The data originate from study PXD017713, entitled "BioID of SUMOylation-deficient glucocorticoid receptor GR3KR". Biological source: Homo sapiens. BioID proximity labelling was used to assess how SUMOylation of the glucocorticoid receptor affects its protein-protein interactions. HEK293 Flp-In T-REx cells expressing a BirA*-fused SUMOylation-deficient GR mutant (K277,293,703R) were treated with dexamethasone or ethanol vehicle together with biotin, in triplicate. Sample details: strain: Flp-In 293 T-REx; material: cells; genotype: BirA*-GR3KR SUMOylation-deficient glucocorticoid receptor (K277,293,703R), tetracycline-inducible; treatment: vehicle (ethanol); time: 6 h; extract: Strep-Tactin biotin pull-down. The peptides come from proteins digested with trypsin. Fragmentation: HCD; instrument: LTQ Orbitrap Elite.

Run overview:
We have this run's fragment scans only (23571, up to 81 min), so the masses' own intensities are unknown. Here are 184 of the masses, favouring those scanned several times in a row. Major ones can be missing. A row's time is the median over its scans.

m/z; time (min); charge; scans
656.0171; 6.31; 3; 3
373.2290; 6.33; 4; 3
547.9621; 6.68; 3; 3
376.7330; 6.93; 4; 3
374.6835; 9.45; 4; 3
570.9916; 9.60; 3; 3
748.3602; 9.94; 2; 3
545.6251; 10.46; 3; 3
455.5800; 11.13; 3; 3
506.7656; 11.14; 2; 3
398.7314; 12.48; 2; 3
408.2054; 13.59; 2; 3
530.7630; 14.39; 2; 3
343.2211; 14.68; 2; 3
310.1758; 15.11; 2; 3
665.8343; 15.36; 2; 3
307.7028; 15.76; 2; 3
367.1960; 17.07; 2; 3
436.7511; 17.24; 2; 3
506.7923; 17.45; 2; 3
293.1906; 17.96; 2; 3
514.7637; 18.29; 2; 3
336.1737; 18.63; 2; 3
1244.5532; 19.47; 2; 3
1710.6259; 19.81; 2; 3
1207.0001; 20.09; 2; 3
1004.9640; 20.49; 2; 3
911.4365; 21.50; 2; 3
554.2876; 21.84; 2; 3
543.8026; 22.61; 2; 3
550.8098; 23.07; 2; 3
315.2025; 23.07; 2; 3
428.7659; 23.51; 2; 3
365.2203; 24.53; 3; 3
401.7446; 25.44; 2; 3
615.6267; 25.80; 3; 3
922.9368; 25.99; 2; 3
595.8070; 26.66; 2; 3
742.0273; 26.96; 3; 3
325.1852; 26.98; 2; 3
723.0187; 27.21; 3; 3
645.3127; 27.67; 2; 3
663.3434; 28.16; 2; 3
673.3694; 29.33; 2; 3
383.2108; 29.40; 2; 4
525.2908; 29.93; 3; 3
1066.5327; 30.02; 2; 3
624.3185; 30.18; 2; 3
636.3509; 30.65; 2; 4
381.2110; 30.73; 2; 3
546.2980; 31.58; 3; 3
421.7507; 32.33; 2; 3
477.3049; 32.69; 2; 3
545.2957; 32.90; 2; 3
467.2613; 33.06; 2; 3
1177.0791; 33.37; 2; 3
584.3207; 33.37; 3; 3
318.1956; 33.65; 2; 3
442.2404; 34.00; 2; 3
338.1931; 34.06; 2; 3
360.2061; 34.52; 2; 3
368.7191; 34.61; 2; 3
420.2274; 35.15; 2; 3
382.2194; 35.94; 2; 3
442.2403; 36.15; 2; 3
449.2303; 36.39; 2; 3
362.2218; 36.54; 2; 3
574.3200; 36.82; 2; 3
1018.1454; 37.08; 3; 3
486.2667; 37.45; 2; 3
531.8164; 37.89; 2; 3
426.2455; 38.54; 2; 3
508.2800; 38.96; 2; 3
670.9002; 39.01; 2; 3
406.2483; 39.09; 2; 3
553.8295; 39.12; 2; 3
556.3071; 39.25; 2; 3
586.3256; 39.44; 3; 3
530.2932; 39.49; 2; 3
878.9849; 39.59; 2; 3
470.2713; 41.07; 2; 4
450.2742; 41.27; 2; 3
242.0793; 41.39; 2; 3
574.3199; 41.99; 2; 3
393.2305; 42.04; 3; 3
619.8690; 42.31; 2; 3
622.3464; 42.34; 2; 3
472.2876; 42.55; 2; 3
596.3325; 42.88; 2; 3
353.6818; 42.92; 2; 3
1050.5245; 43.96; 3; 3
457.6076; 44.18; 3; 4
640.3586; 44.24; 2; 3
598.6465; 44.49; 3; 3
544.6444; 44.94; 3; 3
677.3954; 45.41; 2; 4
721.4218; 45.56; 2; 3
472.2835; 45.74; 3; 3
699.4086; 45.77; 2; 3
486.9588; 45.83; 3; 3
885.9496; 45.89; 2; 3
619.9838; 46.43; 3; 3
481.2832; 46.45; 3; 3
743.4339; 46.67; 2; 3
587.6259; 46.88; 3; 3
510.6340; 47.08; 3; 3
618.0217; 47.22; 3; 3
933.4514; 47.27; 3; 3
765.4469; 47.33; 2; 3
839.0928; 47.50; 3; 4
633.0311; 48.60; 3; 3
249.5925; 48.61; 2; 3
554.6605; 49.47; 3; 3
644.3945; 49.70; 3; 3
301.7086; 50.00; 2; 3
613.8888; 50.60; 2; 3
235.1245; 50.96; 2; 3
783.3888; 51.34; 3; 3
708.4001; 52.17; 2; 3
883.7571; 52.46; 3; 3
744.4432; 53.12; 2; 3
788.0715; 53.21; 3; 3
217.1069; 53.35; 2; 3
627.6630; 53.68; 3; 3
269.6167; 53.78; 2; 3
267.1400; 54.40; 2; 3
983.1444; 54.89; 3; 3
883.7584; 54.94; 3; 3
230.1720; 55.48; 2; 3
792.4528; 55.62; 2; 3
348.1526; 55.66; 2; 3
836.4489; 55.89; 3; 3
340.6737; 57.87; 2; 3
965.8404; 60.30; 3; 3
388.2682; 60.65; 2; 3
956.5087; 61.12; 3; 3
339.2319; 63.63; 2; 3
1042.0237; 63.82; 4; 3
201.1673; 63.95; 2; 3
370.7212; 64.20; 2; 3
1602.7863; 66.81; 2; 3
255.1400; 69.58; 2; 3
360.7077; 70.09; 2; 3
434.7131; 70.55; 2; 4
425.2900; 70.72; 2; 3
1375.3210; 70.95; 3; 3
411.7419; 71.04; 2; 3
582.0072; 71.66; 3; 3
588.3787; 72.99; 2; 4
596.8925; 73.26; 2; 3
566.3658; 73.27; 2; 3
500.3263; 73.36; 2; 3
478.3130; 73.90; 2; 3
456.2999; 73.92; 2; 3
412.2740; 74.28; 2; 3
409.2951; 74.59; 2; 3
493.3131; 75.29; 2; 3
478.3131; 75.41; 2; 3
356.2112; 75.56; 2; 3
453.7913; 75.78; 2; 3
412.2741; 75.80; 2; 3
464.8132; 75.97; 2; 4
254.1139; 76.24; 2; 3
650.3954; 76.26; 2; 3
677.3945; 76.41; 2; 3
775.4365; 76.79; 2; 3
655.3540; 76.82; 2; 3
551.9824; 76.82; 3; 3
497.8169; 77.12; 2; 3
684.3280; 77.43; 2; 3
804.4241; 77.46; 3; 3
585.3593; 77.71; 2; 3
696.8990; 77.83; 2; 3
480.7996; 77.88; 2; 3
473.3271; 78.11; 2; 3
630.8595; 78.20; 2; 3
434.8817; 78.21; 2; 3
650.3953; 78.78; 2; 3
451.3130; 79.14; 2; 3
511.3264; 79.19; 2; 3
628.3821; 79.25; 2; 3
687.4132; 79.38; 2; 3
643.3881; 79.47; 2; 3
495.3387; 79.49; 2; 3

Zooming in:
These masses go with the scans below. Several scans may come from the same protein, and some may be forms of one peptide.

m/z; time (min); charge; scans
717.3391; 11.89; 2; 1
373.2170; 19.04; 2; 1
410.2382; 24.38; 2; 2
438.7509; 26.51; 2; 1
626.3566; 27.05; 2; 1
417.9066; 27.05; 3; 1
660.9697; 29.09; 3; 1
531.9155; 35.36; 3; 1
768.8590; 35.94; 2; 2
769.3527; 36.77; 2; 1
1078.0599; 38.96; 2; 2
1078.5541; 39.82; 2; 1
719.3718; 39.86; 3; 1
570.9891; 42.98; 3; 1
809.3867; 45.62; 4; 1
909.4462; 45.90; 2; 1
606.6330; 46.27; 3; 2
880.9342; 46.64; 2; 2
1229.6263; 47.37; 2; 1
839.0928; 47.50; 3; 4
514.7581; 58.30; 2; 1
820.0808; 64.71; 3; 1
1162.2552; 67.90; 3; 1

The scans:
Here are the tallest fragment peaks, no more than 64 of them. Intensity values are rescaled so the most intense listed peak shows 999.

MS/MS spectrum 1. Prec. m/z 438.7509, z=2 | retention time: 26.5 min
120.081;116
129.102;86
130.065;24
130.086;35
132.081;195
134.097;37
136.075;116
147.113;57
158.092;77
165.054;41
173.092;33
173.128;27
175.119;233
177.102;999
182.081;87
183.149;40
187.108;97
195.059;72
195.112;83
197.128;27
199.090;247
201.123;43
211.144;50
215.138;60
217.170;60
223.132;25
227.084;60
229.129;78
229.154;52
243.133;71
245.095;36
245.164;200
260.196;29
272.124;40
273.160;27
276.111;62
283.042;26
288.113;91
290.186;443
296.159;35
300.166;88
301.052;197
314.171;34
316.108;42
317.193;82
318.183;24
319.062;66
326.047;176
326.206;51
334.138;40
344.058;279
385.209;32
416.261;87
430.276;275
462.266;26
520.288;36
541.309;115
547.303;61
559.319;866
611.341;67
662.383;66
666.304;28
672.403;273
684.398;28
Hits: {"(cam)-FIEIAAR": "fairly confident, 85%", "another sequence or form": "doubtful, 15%"}
From: Heterogeneous nuclear ribonucleoprotein U (HNRNPU, Q00839)
Peak labels:
  120.08 imm F
  158.09 y1-NH3
  175.12 y1
  177.10 a1
  215.14 internal IE-CO
  229.13 y2-NH3
  243.13 internal IE
  290.19 a2
  296.16 internal EIA-H2O
  314.17 internal EIA
  317.19 y3
  318.18 b2
  385.21 internal EIAA
  430.28 y4
  541.31 y5-H2O
  559.32 y5
  672.40 y6

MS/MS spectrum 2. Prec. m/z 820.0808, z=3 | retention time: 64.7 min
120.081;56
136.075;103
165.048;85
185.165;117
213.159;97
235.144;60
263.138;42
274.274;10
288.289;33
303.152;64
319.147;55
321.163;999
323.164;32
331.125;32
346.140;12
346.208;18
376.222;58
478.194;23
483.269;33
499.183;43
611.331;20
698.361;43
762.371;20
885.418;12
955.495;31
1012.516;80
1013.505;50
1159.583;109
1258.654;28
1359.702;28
Hits: {"LVYVFSQDFTVFGGSLSGAHAQK": "confident, 99%"}
From: Propionyl-CoA carboxylase beta chain, mitochondrial (PCCB, P05166)
Peak labels:
  120.08 imm F
  136.08 imm Y
  185.17 a2
  213.16 b2
  331.13 internal SQD
  346.21 y3
  376.22 b3
  478.19 internal FSQD
  483.27 y4
  611.33 y6
  698.36 y7
  955.50 y10
  1012.52 y11
  1159.58 y12
  1258.65 y13
  1359.70 y14

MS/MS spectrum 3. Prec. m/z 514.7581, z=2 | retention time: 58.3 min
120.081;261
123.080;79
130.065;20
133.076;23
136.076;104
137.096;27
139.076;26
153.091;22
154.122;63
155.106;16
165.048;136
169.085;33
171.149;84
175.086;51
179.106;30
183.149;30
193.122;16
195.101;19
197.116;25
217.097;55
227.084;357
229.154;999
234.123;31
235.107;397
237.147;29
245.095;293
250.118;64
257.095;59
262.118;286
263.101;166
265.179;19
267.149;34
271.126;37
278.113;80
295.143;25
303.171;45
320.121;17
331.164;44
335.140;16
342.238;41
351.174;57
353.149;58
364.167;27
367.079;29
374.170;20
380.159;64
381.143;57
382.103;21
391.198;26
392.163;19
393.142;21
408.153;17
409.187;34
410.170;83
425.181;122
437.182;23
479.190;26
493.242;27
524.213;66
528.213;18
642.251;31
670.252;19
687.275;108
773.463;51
Hits: {"DFFNYLPL": "fairly confident, 95%"}
From: Propionyl-CoA carboxylase beta chain, mitochondrial (PCCB, P05166)
Peak labels:
  120.08 imm F
  136.08 imm Y
  229.15 y2
  234.12 internal FN-CO
  235.11 a2
  245.10 b2-H2O
  250.12 internal NY-CO
  262.12 internal FN
  263.10 b2
  267.15 internal FF-CO
  278.11 internal NY
  295.14 internal FF
  342.24 y3
  391.20 internal NYL
  392.16 b3-H2O
  409.19 internal FFN
  410.17 b3
  425.18 internal FNY
  524.21 b4
  670.25 b5-NH3
  687.28 b5

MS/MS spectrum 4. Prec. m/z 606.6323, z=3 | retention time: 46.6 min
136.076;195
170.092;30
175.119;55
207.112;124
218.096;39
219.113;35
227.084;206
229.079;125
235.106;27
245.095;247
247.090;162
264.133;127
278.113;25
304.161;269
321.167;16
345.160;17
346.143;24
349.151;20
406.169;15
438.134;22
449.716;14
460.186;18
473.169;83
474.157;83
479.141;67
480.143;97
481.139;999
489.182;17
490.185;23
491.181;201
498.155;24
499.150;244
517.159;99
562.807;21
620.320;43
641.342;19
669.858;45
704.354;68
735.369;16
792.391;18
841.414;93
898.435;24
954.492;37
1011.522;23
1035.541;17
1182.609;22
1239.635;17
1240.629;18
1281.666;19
Hits: unidentified

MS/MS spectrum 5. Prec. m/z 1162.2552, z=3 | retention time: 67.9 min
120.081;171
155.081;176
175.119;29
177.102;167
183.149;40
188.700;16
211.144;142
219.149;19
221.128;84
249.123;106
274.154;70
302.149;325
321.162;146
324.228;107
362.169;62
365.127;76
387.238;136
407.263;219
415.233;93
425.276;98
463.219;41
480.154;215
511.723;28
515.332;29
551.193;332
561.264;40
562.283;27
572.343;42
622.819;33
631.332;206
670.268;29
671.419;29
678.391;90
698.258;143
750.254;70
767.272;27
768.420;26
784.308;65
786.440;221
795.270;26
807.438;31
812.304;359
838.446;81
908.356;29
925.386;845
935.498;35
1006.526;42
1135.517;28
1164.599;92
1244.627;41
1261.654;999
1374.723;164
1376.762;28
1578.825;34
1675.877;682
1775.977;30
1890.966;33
Hits: {"(cam)-FC(cam)DAFNIPLITFVDVPGFLPGTAQEYGGIIR": "fairly confident, 90%"}
From: Propionyl-CoA carboxylase beta chain, mitochondrial (PCCB, P05166)
Peak labels:
  120.08 imm F
  155.08 internal PG
  175.12 y1
  177.10 a1
  183.15 internal IP-CO
  211.14 internal IP
  221.13 internal TF-CO
  249.12 internal TF
  302.15 internal PGF
  324.23 internal IPL
  362.17 internal FVD
  365.13 b2
  415.23 internal PGFL
  425.28 internal PLIT
  463.22 internal TFVD
  480.15 b3
  515.33 y5
  551.19 b4
  572.34 internal PLITF
  622.82 y12-NH3²⁺
  631.33 y12²⁺
  670.27 a5
  678.39 y6
  698.26 b5
  784.31 a6
  795.27 b6-NH3
  807.44 y7
  812.30 b6
  838.45 y16²⁺
  908.36 b7-NH3
  925.39 b7
  935.50 y8
  1006.53 y9
  1135.52 b9
  1164.60 y11
  1244.63 y12-NH3
  1261.65 y12
  1374.72 y13
  1578.83 y15
  1675.88 y16

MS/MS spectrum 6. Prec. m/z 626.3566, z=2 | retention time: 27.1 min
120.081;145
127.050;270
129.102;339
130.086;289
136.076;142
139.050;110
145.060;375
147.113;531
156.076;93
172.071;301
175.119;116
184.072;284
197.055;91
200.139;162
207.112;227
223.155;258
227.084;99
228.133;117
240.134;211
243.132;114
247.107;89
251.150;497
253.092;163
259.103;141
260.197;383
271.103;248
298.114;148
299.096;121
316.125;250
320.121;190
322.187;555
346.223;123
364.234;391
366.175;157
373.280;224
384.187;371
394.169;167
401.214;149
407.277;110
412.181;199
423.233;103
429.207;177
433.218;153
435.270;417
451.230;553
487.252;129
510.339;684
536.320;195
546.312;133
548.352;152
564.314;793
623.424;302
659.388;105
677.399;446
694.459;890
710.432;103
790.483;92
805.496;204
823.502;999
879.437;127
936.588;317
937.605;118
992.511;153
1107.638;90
Hits: {"GSGNLEAIHIIK": "confident, 99%"}
From: T-complex protein 1 subunit beta (CCT2, P78371)
Peak labels:
  127.05 b2-H2O
  129.10 y1-H2O
  130.09 y1-NH3
  145.06 b2
  147.11 y1
  172.07 internal GN
  184.07 b3-H2O
  200.14 internal NL-CO
  223.16 internal IH-CO
  228.13 internal NL
  243.13 internal LE
  251.15 internal IH
  259.10 internal SGN
  260.20 y2
  298.11 b4-H2O
  299.10 b4-NH3
  316.13 b4
  322.19 internal AIH
  364.23 internal IHI
  373.28 y3
  401.21 a5
  412.18 b5-NH3
  429.21 b5
  435.27 internal AIHI
  451.23 internal EAIH
  510.34 y4
  623.42 y5
  694.46 y6
  805.50 y7-H2O
  823.50 y7
  879.44 b9
  936.59 y8
  992.51 b10

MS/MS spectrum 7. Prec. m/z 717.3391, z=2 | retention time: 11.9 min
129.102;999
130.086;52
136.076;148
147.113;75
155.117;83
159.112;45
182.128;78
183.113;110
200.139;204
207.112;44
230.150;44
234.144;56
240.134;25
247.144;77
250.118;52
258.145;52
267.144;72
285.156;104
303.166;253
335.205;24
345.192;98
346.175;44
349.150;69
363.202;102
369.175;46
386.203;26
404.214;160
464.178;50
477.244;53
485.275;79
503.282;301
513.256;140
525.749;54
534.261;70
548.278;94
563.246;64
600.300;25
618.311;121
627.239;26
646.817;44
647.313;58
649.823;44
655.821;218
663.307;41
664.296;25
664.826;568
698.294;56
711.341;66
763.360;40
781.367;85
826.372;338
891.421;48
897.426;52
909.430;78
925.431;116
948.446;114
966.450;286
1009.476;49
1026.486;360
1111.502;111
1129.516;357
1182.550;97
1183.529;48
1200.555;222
Hits: no peptide assigned

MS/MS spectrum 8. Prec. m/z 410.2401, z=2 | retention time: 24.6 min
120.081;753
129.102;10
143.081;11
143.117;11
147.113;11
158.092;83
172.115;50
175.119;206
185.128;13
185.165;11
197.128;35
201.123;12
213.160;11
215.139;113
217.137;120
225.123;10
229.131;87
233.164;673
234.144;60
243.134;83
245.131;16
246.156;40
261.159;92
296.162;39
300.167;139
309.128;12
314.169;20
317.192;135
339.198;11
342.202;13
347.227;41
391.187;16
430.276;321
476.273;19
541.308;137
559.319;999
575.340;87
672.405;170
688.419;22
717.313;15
Against scan 1, the neutral mass is about 57.02 Da lighter. The peaks in common include that scan's y1, y3, y4, y5 and y6. Shifted by that mass: scan 1's b2 to 261.16.
Hits: {"FIEIAAR": "confident, 99%"}
From: Heterogeneous nuclear ribonucleoprotein U (HNRNPU, Q00839)
Peak labels:
  120.08 imm F
  143.08 internal AA
  158.09 y1-NH3
  175.12 y1
  185.13 internal IA
  215.14 internal IE-CO
  225.12 internal IE-H2O
  229.13 y2-NH3
  233.16 a2
  243.13 internal IE
  246.16 y2
  261.16 b2
  296.16 internal EIA-H2O
  300.17 y3-NH3
  314.17 internal EIA
  317.19 y3
  430.28 y4
  541.31 y5-H2O
  559.32 y5
  672.41 y6

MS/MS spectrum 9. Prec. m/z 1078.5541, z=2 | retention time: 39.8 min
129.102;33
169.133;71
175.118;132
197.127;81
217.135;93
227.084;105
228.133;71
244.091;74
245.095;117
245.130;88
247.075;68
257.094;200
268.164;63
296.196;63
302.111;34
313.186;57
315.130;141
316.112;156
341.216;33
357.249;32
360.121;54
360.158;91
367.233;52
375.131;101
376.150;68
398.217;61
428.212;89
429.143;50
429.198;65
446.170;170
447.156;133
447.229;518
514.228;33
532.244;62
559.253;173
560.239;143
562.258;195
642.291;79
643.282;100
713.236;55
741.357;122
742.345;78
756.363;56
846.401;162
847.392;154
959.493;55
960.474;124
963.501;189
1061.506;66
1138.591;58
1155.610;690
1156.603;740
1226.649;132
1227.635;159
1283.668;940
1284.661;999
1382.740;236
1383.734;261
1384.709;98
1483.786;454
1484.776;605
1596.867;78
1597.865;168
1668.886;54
Hits: {"IMDQAITVGAPVIGLN(deam)DSGGAR": "tentative, 40%", "IMDQ(deam)AITVGAPVIGLNDSGGAR": "doubtful, 35%", "another sequence or form": "doubtful, 25%"}
From: Propionyl-CoA carboxylase beta chain, mitochondrial (PCCB, P05166), if the peptide is right
Peak labels, assuming the first:
  169.13 internal PV-CO
  175.12 y1
  197.13 internal PV
  217.14 a2
  228.13 internal VGA
  244.09 internal DQ
  245.13 b2
  247.08 internal MD
  268.16 internal APV
  313.19 internal QAI
  315.13 internal DQA
  360.16 b3
  367.23 internal PVIG
  375.13 internal MDQ
  428.21 internal DQAI
  446.17 internal MDQA
  447.23 y5
  559.25 b5
  562.26 y6
  756.36 b7-NH3
  847.39 y9
  960.47 y10
  1138.59 y12-H2O
  1156.60 y12
  1227.64 y13
  1284.66 y14
  1383.73 y15
  1484.78 y16
  1597.87 y17
  1668.89 y18

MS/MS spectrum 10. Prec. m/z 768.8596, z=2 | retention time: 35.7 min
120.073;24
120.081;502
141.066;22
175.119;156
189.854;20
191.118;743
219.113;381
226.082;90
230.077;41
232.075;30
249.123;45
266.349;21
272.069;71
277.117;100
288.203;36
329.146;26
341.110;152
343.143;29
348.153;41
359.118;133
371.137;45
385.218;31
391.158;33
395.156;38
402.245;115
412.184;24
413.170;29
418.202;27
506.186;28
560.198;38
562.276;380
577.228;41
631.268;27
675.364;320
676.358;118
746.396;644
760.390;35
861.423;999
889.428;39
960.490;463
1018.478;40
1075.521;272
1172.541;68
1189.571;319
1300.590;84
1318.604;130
Hits: {"AFENDVDALC(cam)NLR": "confident, 99%"}
From: Propionyl-CoA carboxylase beta chain, mitochondrial (PCCB, P05166)
Peak labels:
  120.08 imm F
  175.12 y1
  191.12 a2
  219.11 b2
  230.08 internal ND
  249.12 internal FE-CO
  277.12 internal FE
  288.20 y2
  329.15 internal NDV
  341.11 internal END-H2O
  348.15 b3
  359.12 internal END
  385.22 y3-NH3
  391.16 internal FEN
  402.25 y3
  506.19 internal FEND
  560.20 b5-NH3
  562.28 y4
  577.23 b5
  675.36 y5
  746.40 y6
  861.42 y7
  960.49 y8
  1075.52 y9
  1172.54 y10-NH3
  1189.57 y10
  1300.59 y11-H2O
  1318.60 y11

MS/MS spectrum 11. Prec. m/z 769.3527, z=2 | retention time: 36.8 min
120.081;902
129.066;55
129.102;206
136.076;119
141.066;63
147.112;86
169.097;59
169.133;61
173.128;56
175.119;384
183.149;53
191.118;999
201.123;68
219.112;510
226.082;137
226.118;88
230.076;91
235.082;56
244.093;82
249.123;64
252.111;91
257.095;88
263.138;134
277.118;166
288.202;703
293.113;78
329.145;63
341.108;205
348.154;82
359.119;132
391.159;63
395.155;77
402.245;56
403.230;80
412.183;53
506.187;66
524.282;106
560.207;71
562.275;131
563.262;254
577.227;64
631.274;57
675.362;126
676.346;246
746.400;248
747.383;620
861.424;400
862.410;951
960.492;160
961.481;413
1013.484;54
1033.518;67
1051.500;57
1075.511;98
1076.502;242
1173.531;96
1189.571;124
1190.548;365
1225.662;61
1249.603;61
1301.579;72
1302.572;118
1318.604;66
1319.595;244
Compared with scan 10, this peptide measures about 0.99 Da heavier. Shared peaks include scan 10's b2, b3, b5, y1 and y2. Moved by the same mass: that scan's y3 to 403.23, y4 to 563.26, y5 to 676.35, y6 to 747.38, y7 to 862.41.
Hits: {"AFENDVDALC(cam)N(deam)LR": "confident, 98%"}
From: Propionyl-CoA carboxylase beta chain, mitochondrial (PCCB, P05166)
Peak labels:
  120.08 imm F
  175.12 y1
  191.12 a2
  219.11 b2
  226.08 internal EN-H2O
  230.08 internal ND
  244.09 internal EN
  249.12 internal FE-CO
  277.12 internal FE
  288.20 y2
  329.15 internal NDV
  341.11 internal END-H2O
  348.15 b3
  359.12 internal END
  391.16 internal FEN
  403.23 y3
  506.19 internal FEND
  560.21 b5-NH3
  563.26 y4
  577.23 b5
  676.35 y5
  747.38 y6
  862.41 y7
  961.48 y8
  1076.50 y9
  1173.53 y10-NH3
  1190.55 y10
  1301.58 y11-H2O
  1302.57 y11-NH3
  1319.60 y11

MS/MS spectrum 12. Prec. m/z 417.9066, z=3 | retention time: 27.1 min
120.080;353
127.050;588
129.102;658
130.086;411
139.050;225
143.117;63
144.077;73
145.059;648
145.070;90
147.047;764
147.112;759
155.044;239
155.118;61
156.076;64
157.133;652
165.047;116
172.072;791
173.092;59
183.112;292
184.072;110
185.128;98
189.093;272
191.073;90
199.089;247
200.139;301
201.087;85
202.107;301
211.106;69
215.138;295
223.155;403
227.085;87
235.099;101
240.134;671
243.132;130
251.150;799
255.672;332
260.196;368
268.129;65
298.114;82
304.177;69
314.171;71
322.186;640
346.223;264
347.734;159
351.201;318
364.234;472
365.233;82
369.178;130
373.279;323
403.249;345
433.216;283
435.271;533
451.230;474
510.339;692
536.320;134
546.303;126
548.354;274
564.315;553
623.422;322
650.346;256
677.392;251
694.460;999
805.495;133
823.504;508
The same neutral mass as scan 6, at another charge and at about the same time. The peaks in common include scan 6's b2, y1, y2, y3, y4, y5, y6 and y7.
Hits: {"GSGNLEAIHIIK": "confident, 99%"}
From: T-complex protein 1 subunit beta (CCT2, P78371)
Peak labels:
  127.05 b2-H2O
  129.10 y1-H2O
  130.09 y1-NH3
  145.06 b2
  147.11 y1
  184.07 b3-H2O
  255.67 y4²⁺
  260.20 y2
  298.11 b4-H2O
  314.17 internal LEA
  322.19 internal AIH
  347.73 y6²⁺
  364.23 internal IHI
  373.28 y3
  403.25 y7-H2O²⁺
  435.27 internal AIHI
  451.23 internal EAIH
  510.34 y4
  623.42 y5
  694.46 y6
  805.50 y7-H2O
  823.50 y7

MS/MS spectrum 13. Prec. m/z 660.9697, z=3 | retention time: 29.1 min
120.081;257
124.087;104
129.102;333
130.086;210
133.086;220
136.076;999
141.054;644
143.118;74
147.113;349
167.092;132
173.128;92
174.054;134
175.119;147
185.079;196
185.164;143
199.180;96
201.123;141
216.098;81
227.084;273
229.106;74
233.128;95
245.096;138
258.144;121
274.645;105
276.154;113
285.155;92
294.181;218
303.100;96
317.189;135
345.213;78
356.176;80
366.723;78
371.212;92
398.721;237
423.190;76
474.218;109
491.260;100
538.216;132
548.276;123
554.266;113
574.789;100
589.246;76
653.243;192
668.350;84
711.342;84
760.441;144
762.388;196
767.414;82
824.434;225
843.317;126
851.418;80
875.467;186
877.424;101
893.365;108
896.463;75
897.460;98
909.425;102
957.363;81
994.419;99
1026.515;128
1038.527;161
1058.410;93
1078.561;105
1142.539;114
Hits: unassigned

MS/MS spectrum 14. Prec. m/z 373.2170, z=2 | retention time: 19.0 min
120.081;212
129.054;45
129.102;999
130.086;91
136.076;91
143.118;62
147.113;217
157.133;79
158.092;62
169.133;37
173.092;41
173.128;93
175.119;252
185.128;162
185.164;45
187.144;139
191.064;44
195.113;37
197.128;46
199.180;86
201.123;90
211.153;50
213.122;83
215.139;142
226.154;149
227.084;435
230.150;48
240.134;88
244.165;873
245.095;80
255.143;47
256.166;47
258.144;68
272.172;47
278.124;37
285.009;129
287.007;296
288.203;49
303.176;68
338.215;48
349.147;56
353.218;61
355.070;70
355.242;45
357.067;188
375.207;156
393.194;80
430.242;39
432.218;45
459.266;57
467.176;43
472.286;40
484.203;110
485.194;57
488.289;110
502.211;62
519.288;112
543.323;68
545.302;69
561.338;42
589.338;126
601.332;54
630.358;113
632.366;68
Hits: {"SLGLMPK": "confident, 98%"}
From: Alpha-aminoadipic semialdehyde synthase, mitochondrial (AASS, Q9UDR5)
Peak labels:
  129.10 y1-H2O
  130.09 y1-NH3
  147.11 y1
  173.13 a2
  201.12 b2
  226.15 y2-H2O
  230.15 a3
  240.13 b3-H2O
  244.17 y2
  258.14 b3
  353.22 b4-H2O
  375.21 y3
  488.29 y4

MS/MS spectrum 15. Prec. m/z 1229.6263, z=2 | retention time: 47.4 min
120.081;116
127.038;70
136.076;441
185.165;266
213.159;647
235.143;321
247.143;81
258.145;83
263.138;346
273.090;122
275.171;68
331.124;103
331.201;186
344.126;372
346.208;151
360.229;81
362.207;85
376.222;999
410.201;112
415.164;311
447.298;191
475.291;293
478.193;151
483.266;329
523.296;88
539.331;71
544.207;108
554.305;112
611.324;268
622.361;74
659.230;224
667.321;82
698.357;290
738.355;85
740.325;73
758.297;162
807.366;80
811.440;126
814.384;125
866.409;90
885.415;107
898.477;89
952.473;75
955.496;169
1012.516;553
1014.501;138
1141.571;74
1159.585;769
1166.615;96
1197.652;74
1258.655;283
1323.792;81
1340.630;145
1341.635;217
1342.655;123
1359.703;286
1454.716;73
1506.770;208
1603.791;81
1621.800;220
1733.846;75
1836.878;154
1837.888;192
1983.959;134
Same neutral mass as scan 2, in a different charge state, but 17 min earlier. Shared peaks include scan 2's y4, y6, y7, y10, y11, y12, y13 and y14.
Hits: {"LVYVFSQDFTVFGGSLSGAHAQK": "confident, 99%"}
From: Propionyl-CoA carboxylase beta chain, mitochondrial (PCCB, P05166)
Peak labels:
  120.08 imm F
  136.08 imm Y
  185.17 a2
  213.16 b2
  235.14 internal VY-CO
  247.14 internal VF
  258.15 y2-NH3
  263.14 internal VY
  275.17 y2
  331.12 internal SQD
  346.21 y3
  362.21 internal VYV
  376.22 b3
  447.30 a4
  475.29 b4
  478.19 internal FSQD
  483.27 y4
  554.31 y5
  611.32 y6
  622.36 b5
  698.36 y7
  811.44 y8
  898.48 y9
  952.47 b8
  955.50 y10
  1012.52 y11
  1141.57 y12-H2O
  1159.59 y12
  1258.66 y13
  1359.70 y14
  1506.77 y15
  1603.79 y16-H2O
  1621.80 y16
  1836.88 y18
  1837.89 y18 isotope
  1983.96 y19

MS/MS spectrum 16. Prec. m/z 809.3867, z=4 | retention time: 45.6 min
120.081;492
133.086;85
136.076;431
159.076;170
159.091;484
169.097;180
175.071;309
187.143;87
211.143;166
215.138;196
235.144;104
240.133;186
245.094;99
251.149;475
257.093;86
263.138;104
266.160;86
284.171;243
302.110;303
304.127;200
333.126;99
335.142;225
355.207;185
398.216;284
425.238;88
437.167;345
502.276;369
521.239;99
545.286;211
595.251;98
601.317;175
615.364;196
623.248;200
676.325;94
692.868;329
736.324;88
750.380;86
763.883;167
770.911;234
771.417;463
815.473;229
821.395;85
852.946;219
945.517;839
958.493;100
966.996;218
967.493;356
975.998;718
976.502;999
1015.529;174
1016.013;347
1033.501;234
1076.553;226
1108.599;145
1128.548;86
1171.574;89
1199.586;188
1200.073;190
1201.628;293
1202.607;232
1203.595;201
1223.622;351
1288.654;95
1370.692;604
Hits: {"SSFDWLTGSSTDPLVDHTSPSSDSLLFAHK": "confident, 99%"}
From: DNA-dependent protein kinase catalytic subunit (PRKDC, P78527)
Peak labels:
  120.08 imm F
  159.09 imm W
  175.07 b2
  266.16 y2-H2O
  284.17 y2
  304.13 b3-H2O
  355.21 y3
  425.24 internal DPLV
  437.17 b4
  502.28 y4
  595.25 a5
  601.32 y11²⁺
  615.36 y5
  623.25 b5
  736.32 b6
  763.88 y14²⁺
  815.47 y7
  821.40 y15²⁺
  967.00 y18-H2O²⁺
  967.49 y18-NH3²⁺
  976.00 y18²⁺
  976.50 y18²⁺ isotope
  1033.50 y19²⁺
  1199.59 y23²⁺
  1201.63 y11
  1288.65 y12

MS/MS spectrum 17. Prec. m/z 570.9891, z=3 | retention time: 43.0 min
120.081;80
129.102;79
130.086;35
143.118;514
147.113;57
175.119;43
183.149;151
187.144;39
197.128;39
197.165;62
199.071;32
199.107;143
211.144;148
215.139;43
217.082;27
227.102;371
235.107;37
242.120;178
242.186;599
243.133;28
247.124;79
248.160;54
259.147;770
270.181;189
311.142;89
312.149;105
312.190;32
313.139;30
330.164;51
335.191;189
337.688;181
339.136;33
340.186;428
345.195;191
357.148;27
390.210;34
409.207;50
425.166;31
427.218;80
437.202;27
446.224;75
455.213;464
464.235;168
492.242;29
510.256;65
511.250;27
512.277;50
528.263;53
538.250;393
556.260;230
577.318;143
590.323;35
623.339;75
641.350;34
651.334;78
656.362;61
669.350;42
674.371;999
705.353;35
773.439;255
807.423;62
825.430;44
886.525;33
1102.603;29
Hits: {"(cam)-LVPELDTIVPLESTK": "leaning, 70%", "another sequence or form": "doubtful, 30%"}
From: Propionyl-CoA carboxylase beta chain, mitochondrial (PCCB, P05166), if the peptide is right
Peak labels:
  129.10 y1-H2O
  130.09 y1-NH3
  143.12 a1
  147.11 y1
  183.15 internal PL-CO
  187.14 internal TI-CO
  197.13 internal VP
  199.07 internal DT-H2O
  199.11 internal PE-CO
  211.14 internal PL
  215.14 internal TI
  217.08 internal DT
  227.10 internal PE
  242.19 a2
  243.13 internal EL
  248.16 y2
  270.18 b2
  330.16 internal LDT
  335.19 y3
  337.69 y6²⁺
  340.19 internal PEL
  427.22 internal PLES
  446.22 y4-H2O
  455.21 internal PELD
  464.24 y4
  528.26 internal PLEST
  556.26 internal PELDT
  577.32 y5
  656.36 y6-H2O
  674.37 y6
  773.44 y7
  807.42 b7-H2O
  825.43 b7
  886.53 y8
  1102.60 y10

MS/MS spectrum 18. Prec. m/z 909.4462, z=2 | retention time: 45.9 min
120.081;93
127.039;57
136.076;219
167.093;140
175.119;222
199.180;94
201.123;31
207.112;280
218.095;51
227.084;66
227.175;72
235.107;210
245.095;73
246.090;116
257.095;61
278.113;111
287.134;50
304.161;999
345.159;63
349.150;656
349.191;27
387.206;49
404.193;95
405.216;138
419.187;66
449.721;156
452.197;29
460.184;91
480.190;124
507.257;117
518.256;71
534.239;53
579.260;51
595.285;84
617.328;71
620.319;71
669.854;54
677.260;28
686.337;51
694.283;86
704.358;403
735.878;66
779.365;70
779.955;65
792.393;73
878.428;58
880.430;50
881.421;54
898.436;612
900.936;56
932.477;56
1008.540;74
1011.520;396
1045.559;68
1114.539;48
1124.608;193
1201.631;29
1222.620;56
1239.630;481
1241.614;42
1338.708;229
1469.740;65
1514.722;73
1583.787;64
Hits: {"AYNMVDIIH(cam)SVVDER": "fairly confident, 90%"}
From: Propionyl-CoA carboxylase beta chain, mitochondrial (PCCB, P05166)
Peak labels:
  136.08 imm Y
  175.12 y1
  199.18 internal II-CO
  207.11 a2
  218.10 internal NM-CO
  227.18 internal II
  235.11 b2
  246.09 internal NM
  278.11 internal YN
  287.13 y2-NH3
  304.16 y2
  345.16 internal NMV
  349.15 b3
  419.19 y3
  449.72 y7²⁺
  452.20 a4
  460.18 internal NMVD
  480.19 b4
  518.26 y4
  579.26 b5
  617.33 y5
  620.32 y10²⁺
  669.85 y11²⁺
  677.26 b6-NH3
  694.28 b6
  704.36 y6
  792.39 y13²⁺
  880.43 y7-H2O
  898.44 y7
  900.94 parent-NH3²⁺
  1011.52 y8
  1114.54 b9
  1124.61 y9
  1239.63 y10
  1338.71 y11
  1469.74 y12
  1514.72 b13
  1583.79 y13

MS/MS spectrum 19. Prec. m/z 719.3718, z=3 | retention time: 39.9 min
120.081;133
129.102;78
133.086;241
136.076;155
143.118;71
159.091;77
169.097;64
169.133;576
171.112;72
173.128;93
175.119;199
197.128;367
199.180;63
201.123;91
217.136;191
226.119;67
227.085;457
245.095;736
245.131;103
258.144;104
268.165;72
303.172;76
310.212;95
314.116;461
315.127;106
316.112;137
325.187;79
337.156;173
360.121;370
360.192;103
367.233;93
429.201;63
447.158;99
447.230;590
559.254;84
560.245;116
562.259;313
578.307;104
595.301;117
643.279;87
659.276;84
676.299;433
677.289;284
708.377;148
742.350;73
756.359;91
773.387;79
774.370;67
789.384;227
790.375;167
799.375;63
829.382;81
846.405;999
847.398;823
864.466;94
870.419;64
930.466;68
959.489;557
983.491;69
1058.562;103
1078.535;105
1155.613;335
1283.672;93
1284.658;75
Hits: {"IMDQ(deam)AITVGAPVIGLNDSGGAR": "fairly confident, 85%", "another sequence or form": "doubtful, 15%"}
From: Propionyl-CoA carboxylase beta chain, mitochondrial (PCCB, P05166)
Peak labels:
  143.12 internal IG-CO
  169.10 internal AP
  169.13 internal PV-CO
  171.11 internal IG
  173.13 internal TV-CO
  175.12 y1
  197.13 internal PV
  201.12 internal TV
  217.14 a2
  226.12 internal GAP
  245.13 b2
  258.14 internal TVG
  268.17 internal APV
  303.17 y3
  310.21 internal PVI
  316.11 internal DQ(deam)A
  325.19 internal VGAP
  367.23 internal PVIG
  429.20 internal DQ(deam)AI
  447.23 y5
  560.25 b5
  562.26 y6
  578.31 y12²⁺
  659.28 y7-NH3
  676.30 y7
  756.36 b7-H2O
  774.37 b7
  789.38 y8
  829.38 y9-NH3
  846.41 y9
  930.47 b9
  959.49 y10
  983.49 b10-H2O
  1058.56 y11
  1155.61 y12
  1283.67 y14

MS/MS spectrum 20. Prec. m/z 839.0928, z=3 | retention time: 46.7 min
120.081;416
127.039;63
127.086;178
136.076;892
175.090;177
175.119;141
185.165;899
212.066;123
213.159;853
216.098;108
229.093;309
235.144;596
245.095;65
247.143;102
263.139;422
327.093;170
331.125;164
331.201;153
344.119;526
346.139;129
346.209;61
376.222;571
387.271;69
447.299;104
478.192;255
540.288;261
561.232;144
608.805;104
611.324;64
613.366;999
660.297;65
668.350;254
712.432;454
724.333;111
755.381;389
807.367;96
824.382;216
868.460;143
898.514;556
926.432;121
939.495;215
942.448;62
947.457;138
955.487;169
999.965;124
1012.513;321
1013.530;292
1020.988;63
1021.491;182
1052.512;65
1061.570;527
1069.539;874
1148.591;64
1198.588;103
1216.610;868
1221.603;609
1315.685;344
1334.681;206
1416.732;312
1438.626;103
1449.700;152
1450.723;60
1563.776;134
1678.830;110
Relative to scan 15, the neutral mass is about 57.02 Da heavier. Recurring here: that scan's b2, b3 and y3. Shifted by that mass: that scan's y4 to 540.29, y5 to 611.32, y6 to 668.35, y7 to 755.38, y8 to 868.46.
Hits: {"LVYVFSQDFTVFGGSLSGAH(cam)AQK": "fairly confident, 90%"}
From: Propionyl-CoA carboxylase beta chain, mitochondrial (PCCB, P05166)
Peak labels:
  120.08 imm F
  136.08 imm Y
  185.17 a2
  213.16 b2
  216.10 internal SQ
  235.14 internal VY-CO
  247.14 internal VF
  263.14 internal VY
  331.13 internal SQD
  346.21 y3
  376.22 b3
  478.19 internal FSQD
  540.29 y4
  608.81 y12²⁺
  611.32 y5
  668.35 y6
  755.38 y7
  868.46 y8
  947.46 y18²⁺
  955.49 y9
  1012.51 y10
  1020.99 y19²⁺
  1052.51 y11-NH3
  1069.54 y11
  1198.59 y12-H2O
  1216.61 y12
  1315.69 y13
  1416.73 y14
  1563.78 y15
  1678.83 y16

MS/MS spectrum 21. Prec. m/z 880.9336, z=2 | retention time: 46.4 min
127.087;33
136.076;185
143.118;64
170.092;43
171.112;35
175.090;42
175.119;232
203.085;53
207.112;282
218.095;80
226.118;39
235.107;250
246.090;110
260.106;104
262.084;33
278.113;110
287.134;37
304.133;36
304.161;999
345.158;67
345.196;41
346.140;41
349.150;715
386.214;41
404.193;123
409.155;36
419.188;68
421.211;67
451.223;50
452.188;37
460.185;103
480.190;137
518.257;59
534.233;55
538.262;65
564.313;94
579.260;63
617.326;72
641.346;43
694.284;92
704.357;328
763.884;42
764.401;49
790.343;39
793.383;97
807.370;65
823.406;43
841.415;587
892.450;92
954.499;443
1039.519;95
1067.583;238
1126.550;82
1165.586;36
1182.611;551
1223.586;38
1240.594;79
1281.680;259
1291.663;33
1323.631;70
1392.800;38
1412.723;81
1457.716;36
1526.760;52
Against scan 18, the neutral mass is about 57.03 Da lighter. The peaks in common include scan 18's b5, b6, y1, y2, y3, y4, y5 and y6. Shifted by that mass, divided by the ion's charge: scan 18's b13 to 1457.72, y7 to 841.42, y7²⁺ to 421.21, y8 to 954.50, y9 to 1067.58.
Hits: {"AYNMVDIIHSVVDER": "confident, 99%"}
From: Propionyl-CoA carboxylase beta chain, mitochondrial (PCCB, P05166)
Peak labels:
  136.08 imm Y
  175.12 y1
  207.11 a2
  218.10 internal NM-CO
  235.11 b2
  246.09 internal NM
  278.11 internal YN
  287.13 y2-NH3
  304.16 y2
  345.16 internal NMV
  349.15 b3
  409.16 internal YNM
  419.19 y3
  421.21 y7²⁺
  460.19 internal NMVD
  480.19 b4
  518.26 y4
  579.26 b5
  617.33 y5
  641.35 y11²⁺
  694.28 b6
  704.36 y6
  763.88 y13²⁺
  790.34 b7-NH3
  807.37 b7
  823.41 y7-H2O
  841.42 y7
  954.50 y8
  1067.58 y9
  1165.59 y10-NH3
  1182.61 y10
  1281.68 y11
  1412.72 y12
  1457.72 b13
  1526.76 y13

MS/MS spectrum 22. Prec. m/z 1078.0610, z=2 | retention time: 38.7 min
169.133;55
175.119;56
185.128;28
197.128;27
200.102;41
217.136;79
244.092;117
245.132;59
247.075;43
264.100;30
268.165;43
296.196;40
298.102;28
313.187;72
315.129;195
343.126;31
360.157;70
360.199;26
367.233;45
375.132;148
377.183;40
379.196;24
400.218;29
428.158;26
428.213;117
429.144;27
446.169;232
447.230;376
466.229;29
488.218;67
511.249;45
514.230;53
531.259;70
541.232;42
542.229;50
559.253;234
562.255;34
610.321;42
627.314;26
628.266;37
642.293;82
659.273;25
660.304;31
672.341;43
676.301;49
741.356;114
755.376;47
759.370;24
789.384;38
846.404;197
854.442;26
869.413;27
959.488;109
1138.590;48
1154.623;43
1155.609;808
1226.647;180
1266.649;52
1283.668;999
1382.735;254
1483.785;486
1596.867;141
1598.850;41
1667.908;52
Relative to scan 19, this peptide measures about 0.99 Da lighter. Recurring here: that scan's y5, y6, y7, y8, y9, y10, y12 and y14. Shifted by that mass: that scan's b5 to 559.25.
Hits: {"IMDQAITVGAPVIGLNDSGGAR": "confident, 99%"}
From: Propionyl-CoA carboxylase beta chain, mitochondrial (PCCB, P05166)
Peak labels:
  169.13 internal PV-CO
  175.12 y1
  185.13 internal AI
  197.13 internal PV
  200.10 internal QA
  217.14 a2
  244.09 internal DQ
  245.13 b2
  247.08 internal MD
  268.17 internal APV
  313.19 internal QAI
  315.13 internal DQA
  360.16 b3
  360.20 y4
  367.23 internal PVIG
  375.13 internal MDQ
  428.21 internal DQAI
  446.17 internal MDQA
  447.23 y5
  488.22 b4
  531.26 a5
  542.23 b5-NH3
  559.25 b5
  562.26 y6
  659.27 y7-NH3
  672.34 b6
  676.30 y7
  755.38 b7-H2O
  789.38 y8
  846.40 y9
  854.44 b8-H2O
  959.49 y10
  1138.59 y12-NH3
  1155.61 y12
  1226.65 y13
  1266.65 y14-NH3
  1283.67 y14
  1382.74 y15
  1483.79 y16
  1596.87 y17
  1667.91 y18

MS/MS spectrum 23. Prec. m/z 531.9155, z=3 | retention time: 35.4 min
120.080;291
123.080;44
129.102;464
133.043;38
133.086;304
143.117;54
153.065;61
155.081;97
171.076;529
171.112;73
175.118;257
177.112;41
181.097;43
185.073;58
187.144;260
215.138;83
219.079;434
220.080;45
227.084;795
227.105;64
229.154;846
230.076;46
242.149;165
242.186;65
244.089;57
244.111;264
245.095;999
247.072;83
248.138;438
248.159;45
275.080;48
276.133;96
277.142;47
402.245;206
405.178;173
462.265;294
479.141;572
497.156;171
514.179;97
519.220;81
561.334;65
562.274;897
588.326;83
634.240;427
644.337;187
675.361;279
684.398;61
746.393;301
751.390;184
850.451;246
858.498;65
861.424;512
Relative to scan 10, this peptide measures about 57.02 Da heavier. Shared peaks include that scan's y1, y3, y4, y5, y6 and y7. Moved by the same mass: scan 10's b2 to 276.13, b3 to 405.18, b5 to 634.24.
Hits: {"(cam)-AFENDVDALC(cam)NLR": "leaning, 75%", "another sequence or form": "doubtful, 25%"}
From: Propionyl-CoA carboxylase beta chain, mitochondrial (PCCB, P05166), if the peptide is right
Peak labels:
  120.08 imm F
  133.04 imm C(cam)
  175.12 y1
  248.14 a2
  276.13 b2
  402.25 y3
  405.18 b3
  519.22 b4
  562.27 y4
  634.24 b5
  675.36 y5
  746.39 y6
  861.42 y7

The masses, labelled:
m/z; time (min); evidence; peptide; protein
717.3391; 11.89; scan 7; no label; -
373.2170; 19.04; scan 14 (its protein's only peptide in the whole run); SLGLMPK; AASS (rests on one peptide)
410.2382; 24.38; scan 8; FIEIAAR; HNRNPU
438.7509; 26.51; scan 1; (cam)-FIEIAAR; HNRNPU
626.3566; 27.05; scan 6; GSGNLEAIHIIK; CCT2
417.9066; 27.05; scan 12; GSGNLEAIHIIK; CCT2
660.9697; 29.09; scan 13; no label; -
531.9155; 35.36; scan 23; (cam)-AFENDVDALC(cam)NLR (uncertain); PCCB, if the peptide is right
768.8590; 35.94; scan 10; AFENDVDALC(cam)NLR; PCCB
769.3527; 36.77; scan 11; AFENDVDALC(cam)N(deam)LR; PCCB
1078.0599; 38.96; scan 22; IMDQAITVGAPVIGLNDSGGAR; PCCB
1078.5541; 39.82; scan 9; IMDQAITVGAPVIGLN(deam)DSGGAR (only a guess); PCCB, if the peptide is right
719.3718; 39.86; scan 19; IMDQ(deam)AITVGAPVIGLNDSGGAR; PCCB
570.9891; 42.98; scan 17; (cam)-LVPELDTIVPLESTK (uncertain); PCCB, if the peptide is right
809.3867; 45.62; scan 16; SSFDWLTGSSTDPLVDHTSPSSDSLLFAHK; PRKDC
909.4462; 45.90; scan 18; AYNMVDIIH(cam)SVVDER; PCCB
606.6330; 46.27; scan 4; no label; -
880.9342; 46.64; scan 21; AYNMVDIIHSVVDER; PCCB
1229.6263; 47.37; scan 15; LVYVFSQDFTVFGGSLSGAHAQK; PCCB
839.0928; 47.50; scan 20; LVYVFSQDFTVFGGSLSGAH(cam)AQK; PCCB
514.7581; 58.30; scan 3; DFFNYLPL; PCCB
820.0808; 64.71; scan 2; LVYVFSQDFTVFGGSLSGAHAQK; PCCB
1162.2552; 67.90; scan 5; (cam)-FC(cam)DAFNIPLITFVDVPGFLPGTAQEYGGIIR; PCCB

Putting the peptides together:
- Scans 2, 3, 5, 10, 11, 15, 18, 19, 20, 21 and 22: 6 peptides of Propionyl-CoA carboxylase beta chain, mitochondrial (PCCB, P05166). These scans cover residues 118-140, 144-165, 260-280, 313-327 and 380-410 of its 539 residues. Scans 9, 17 and 23 may belong here too.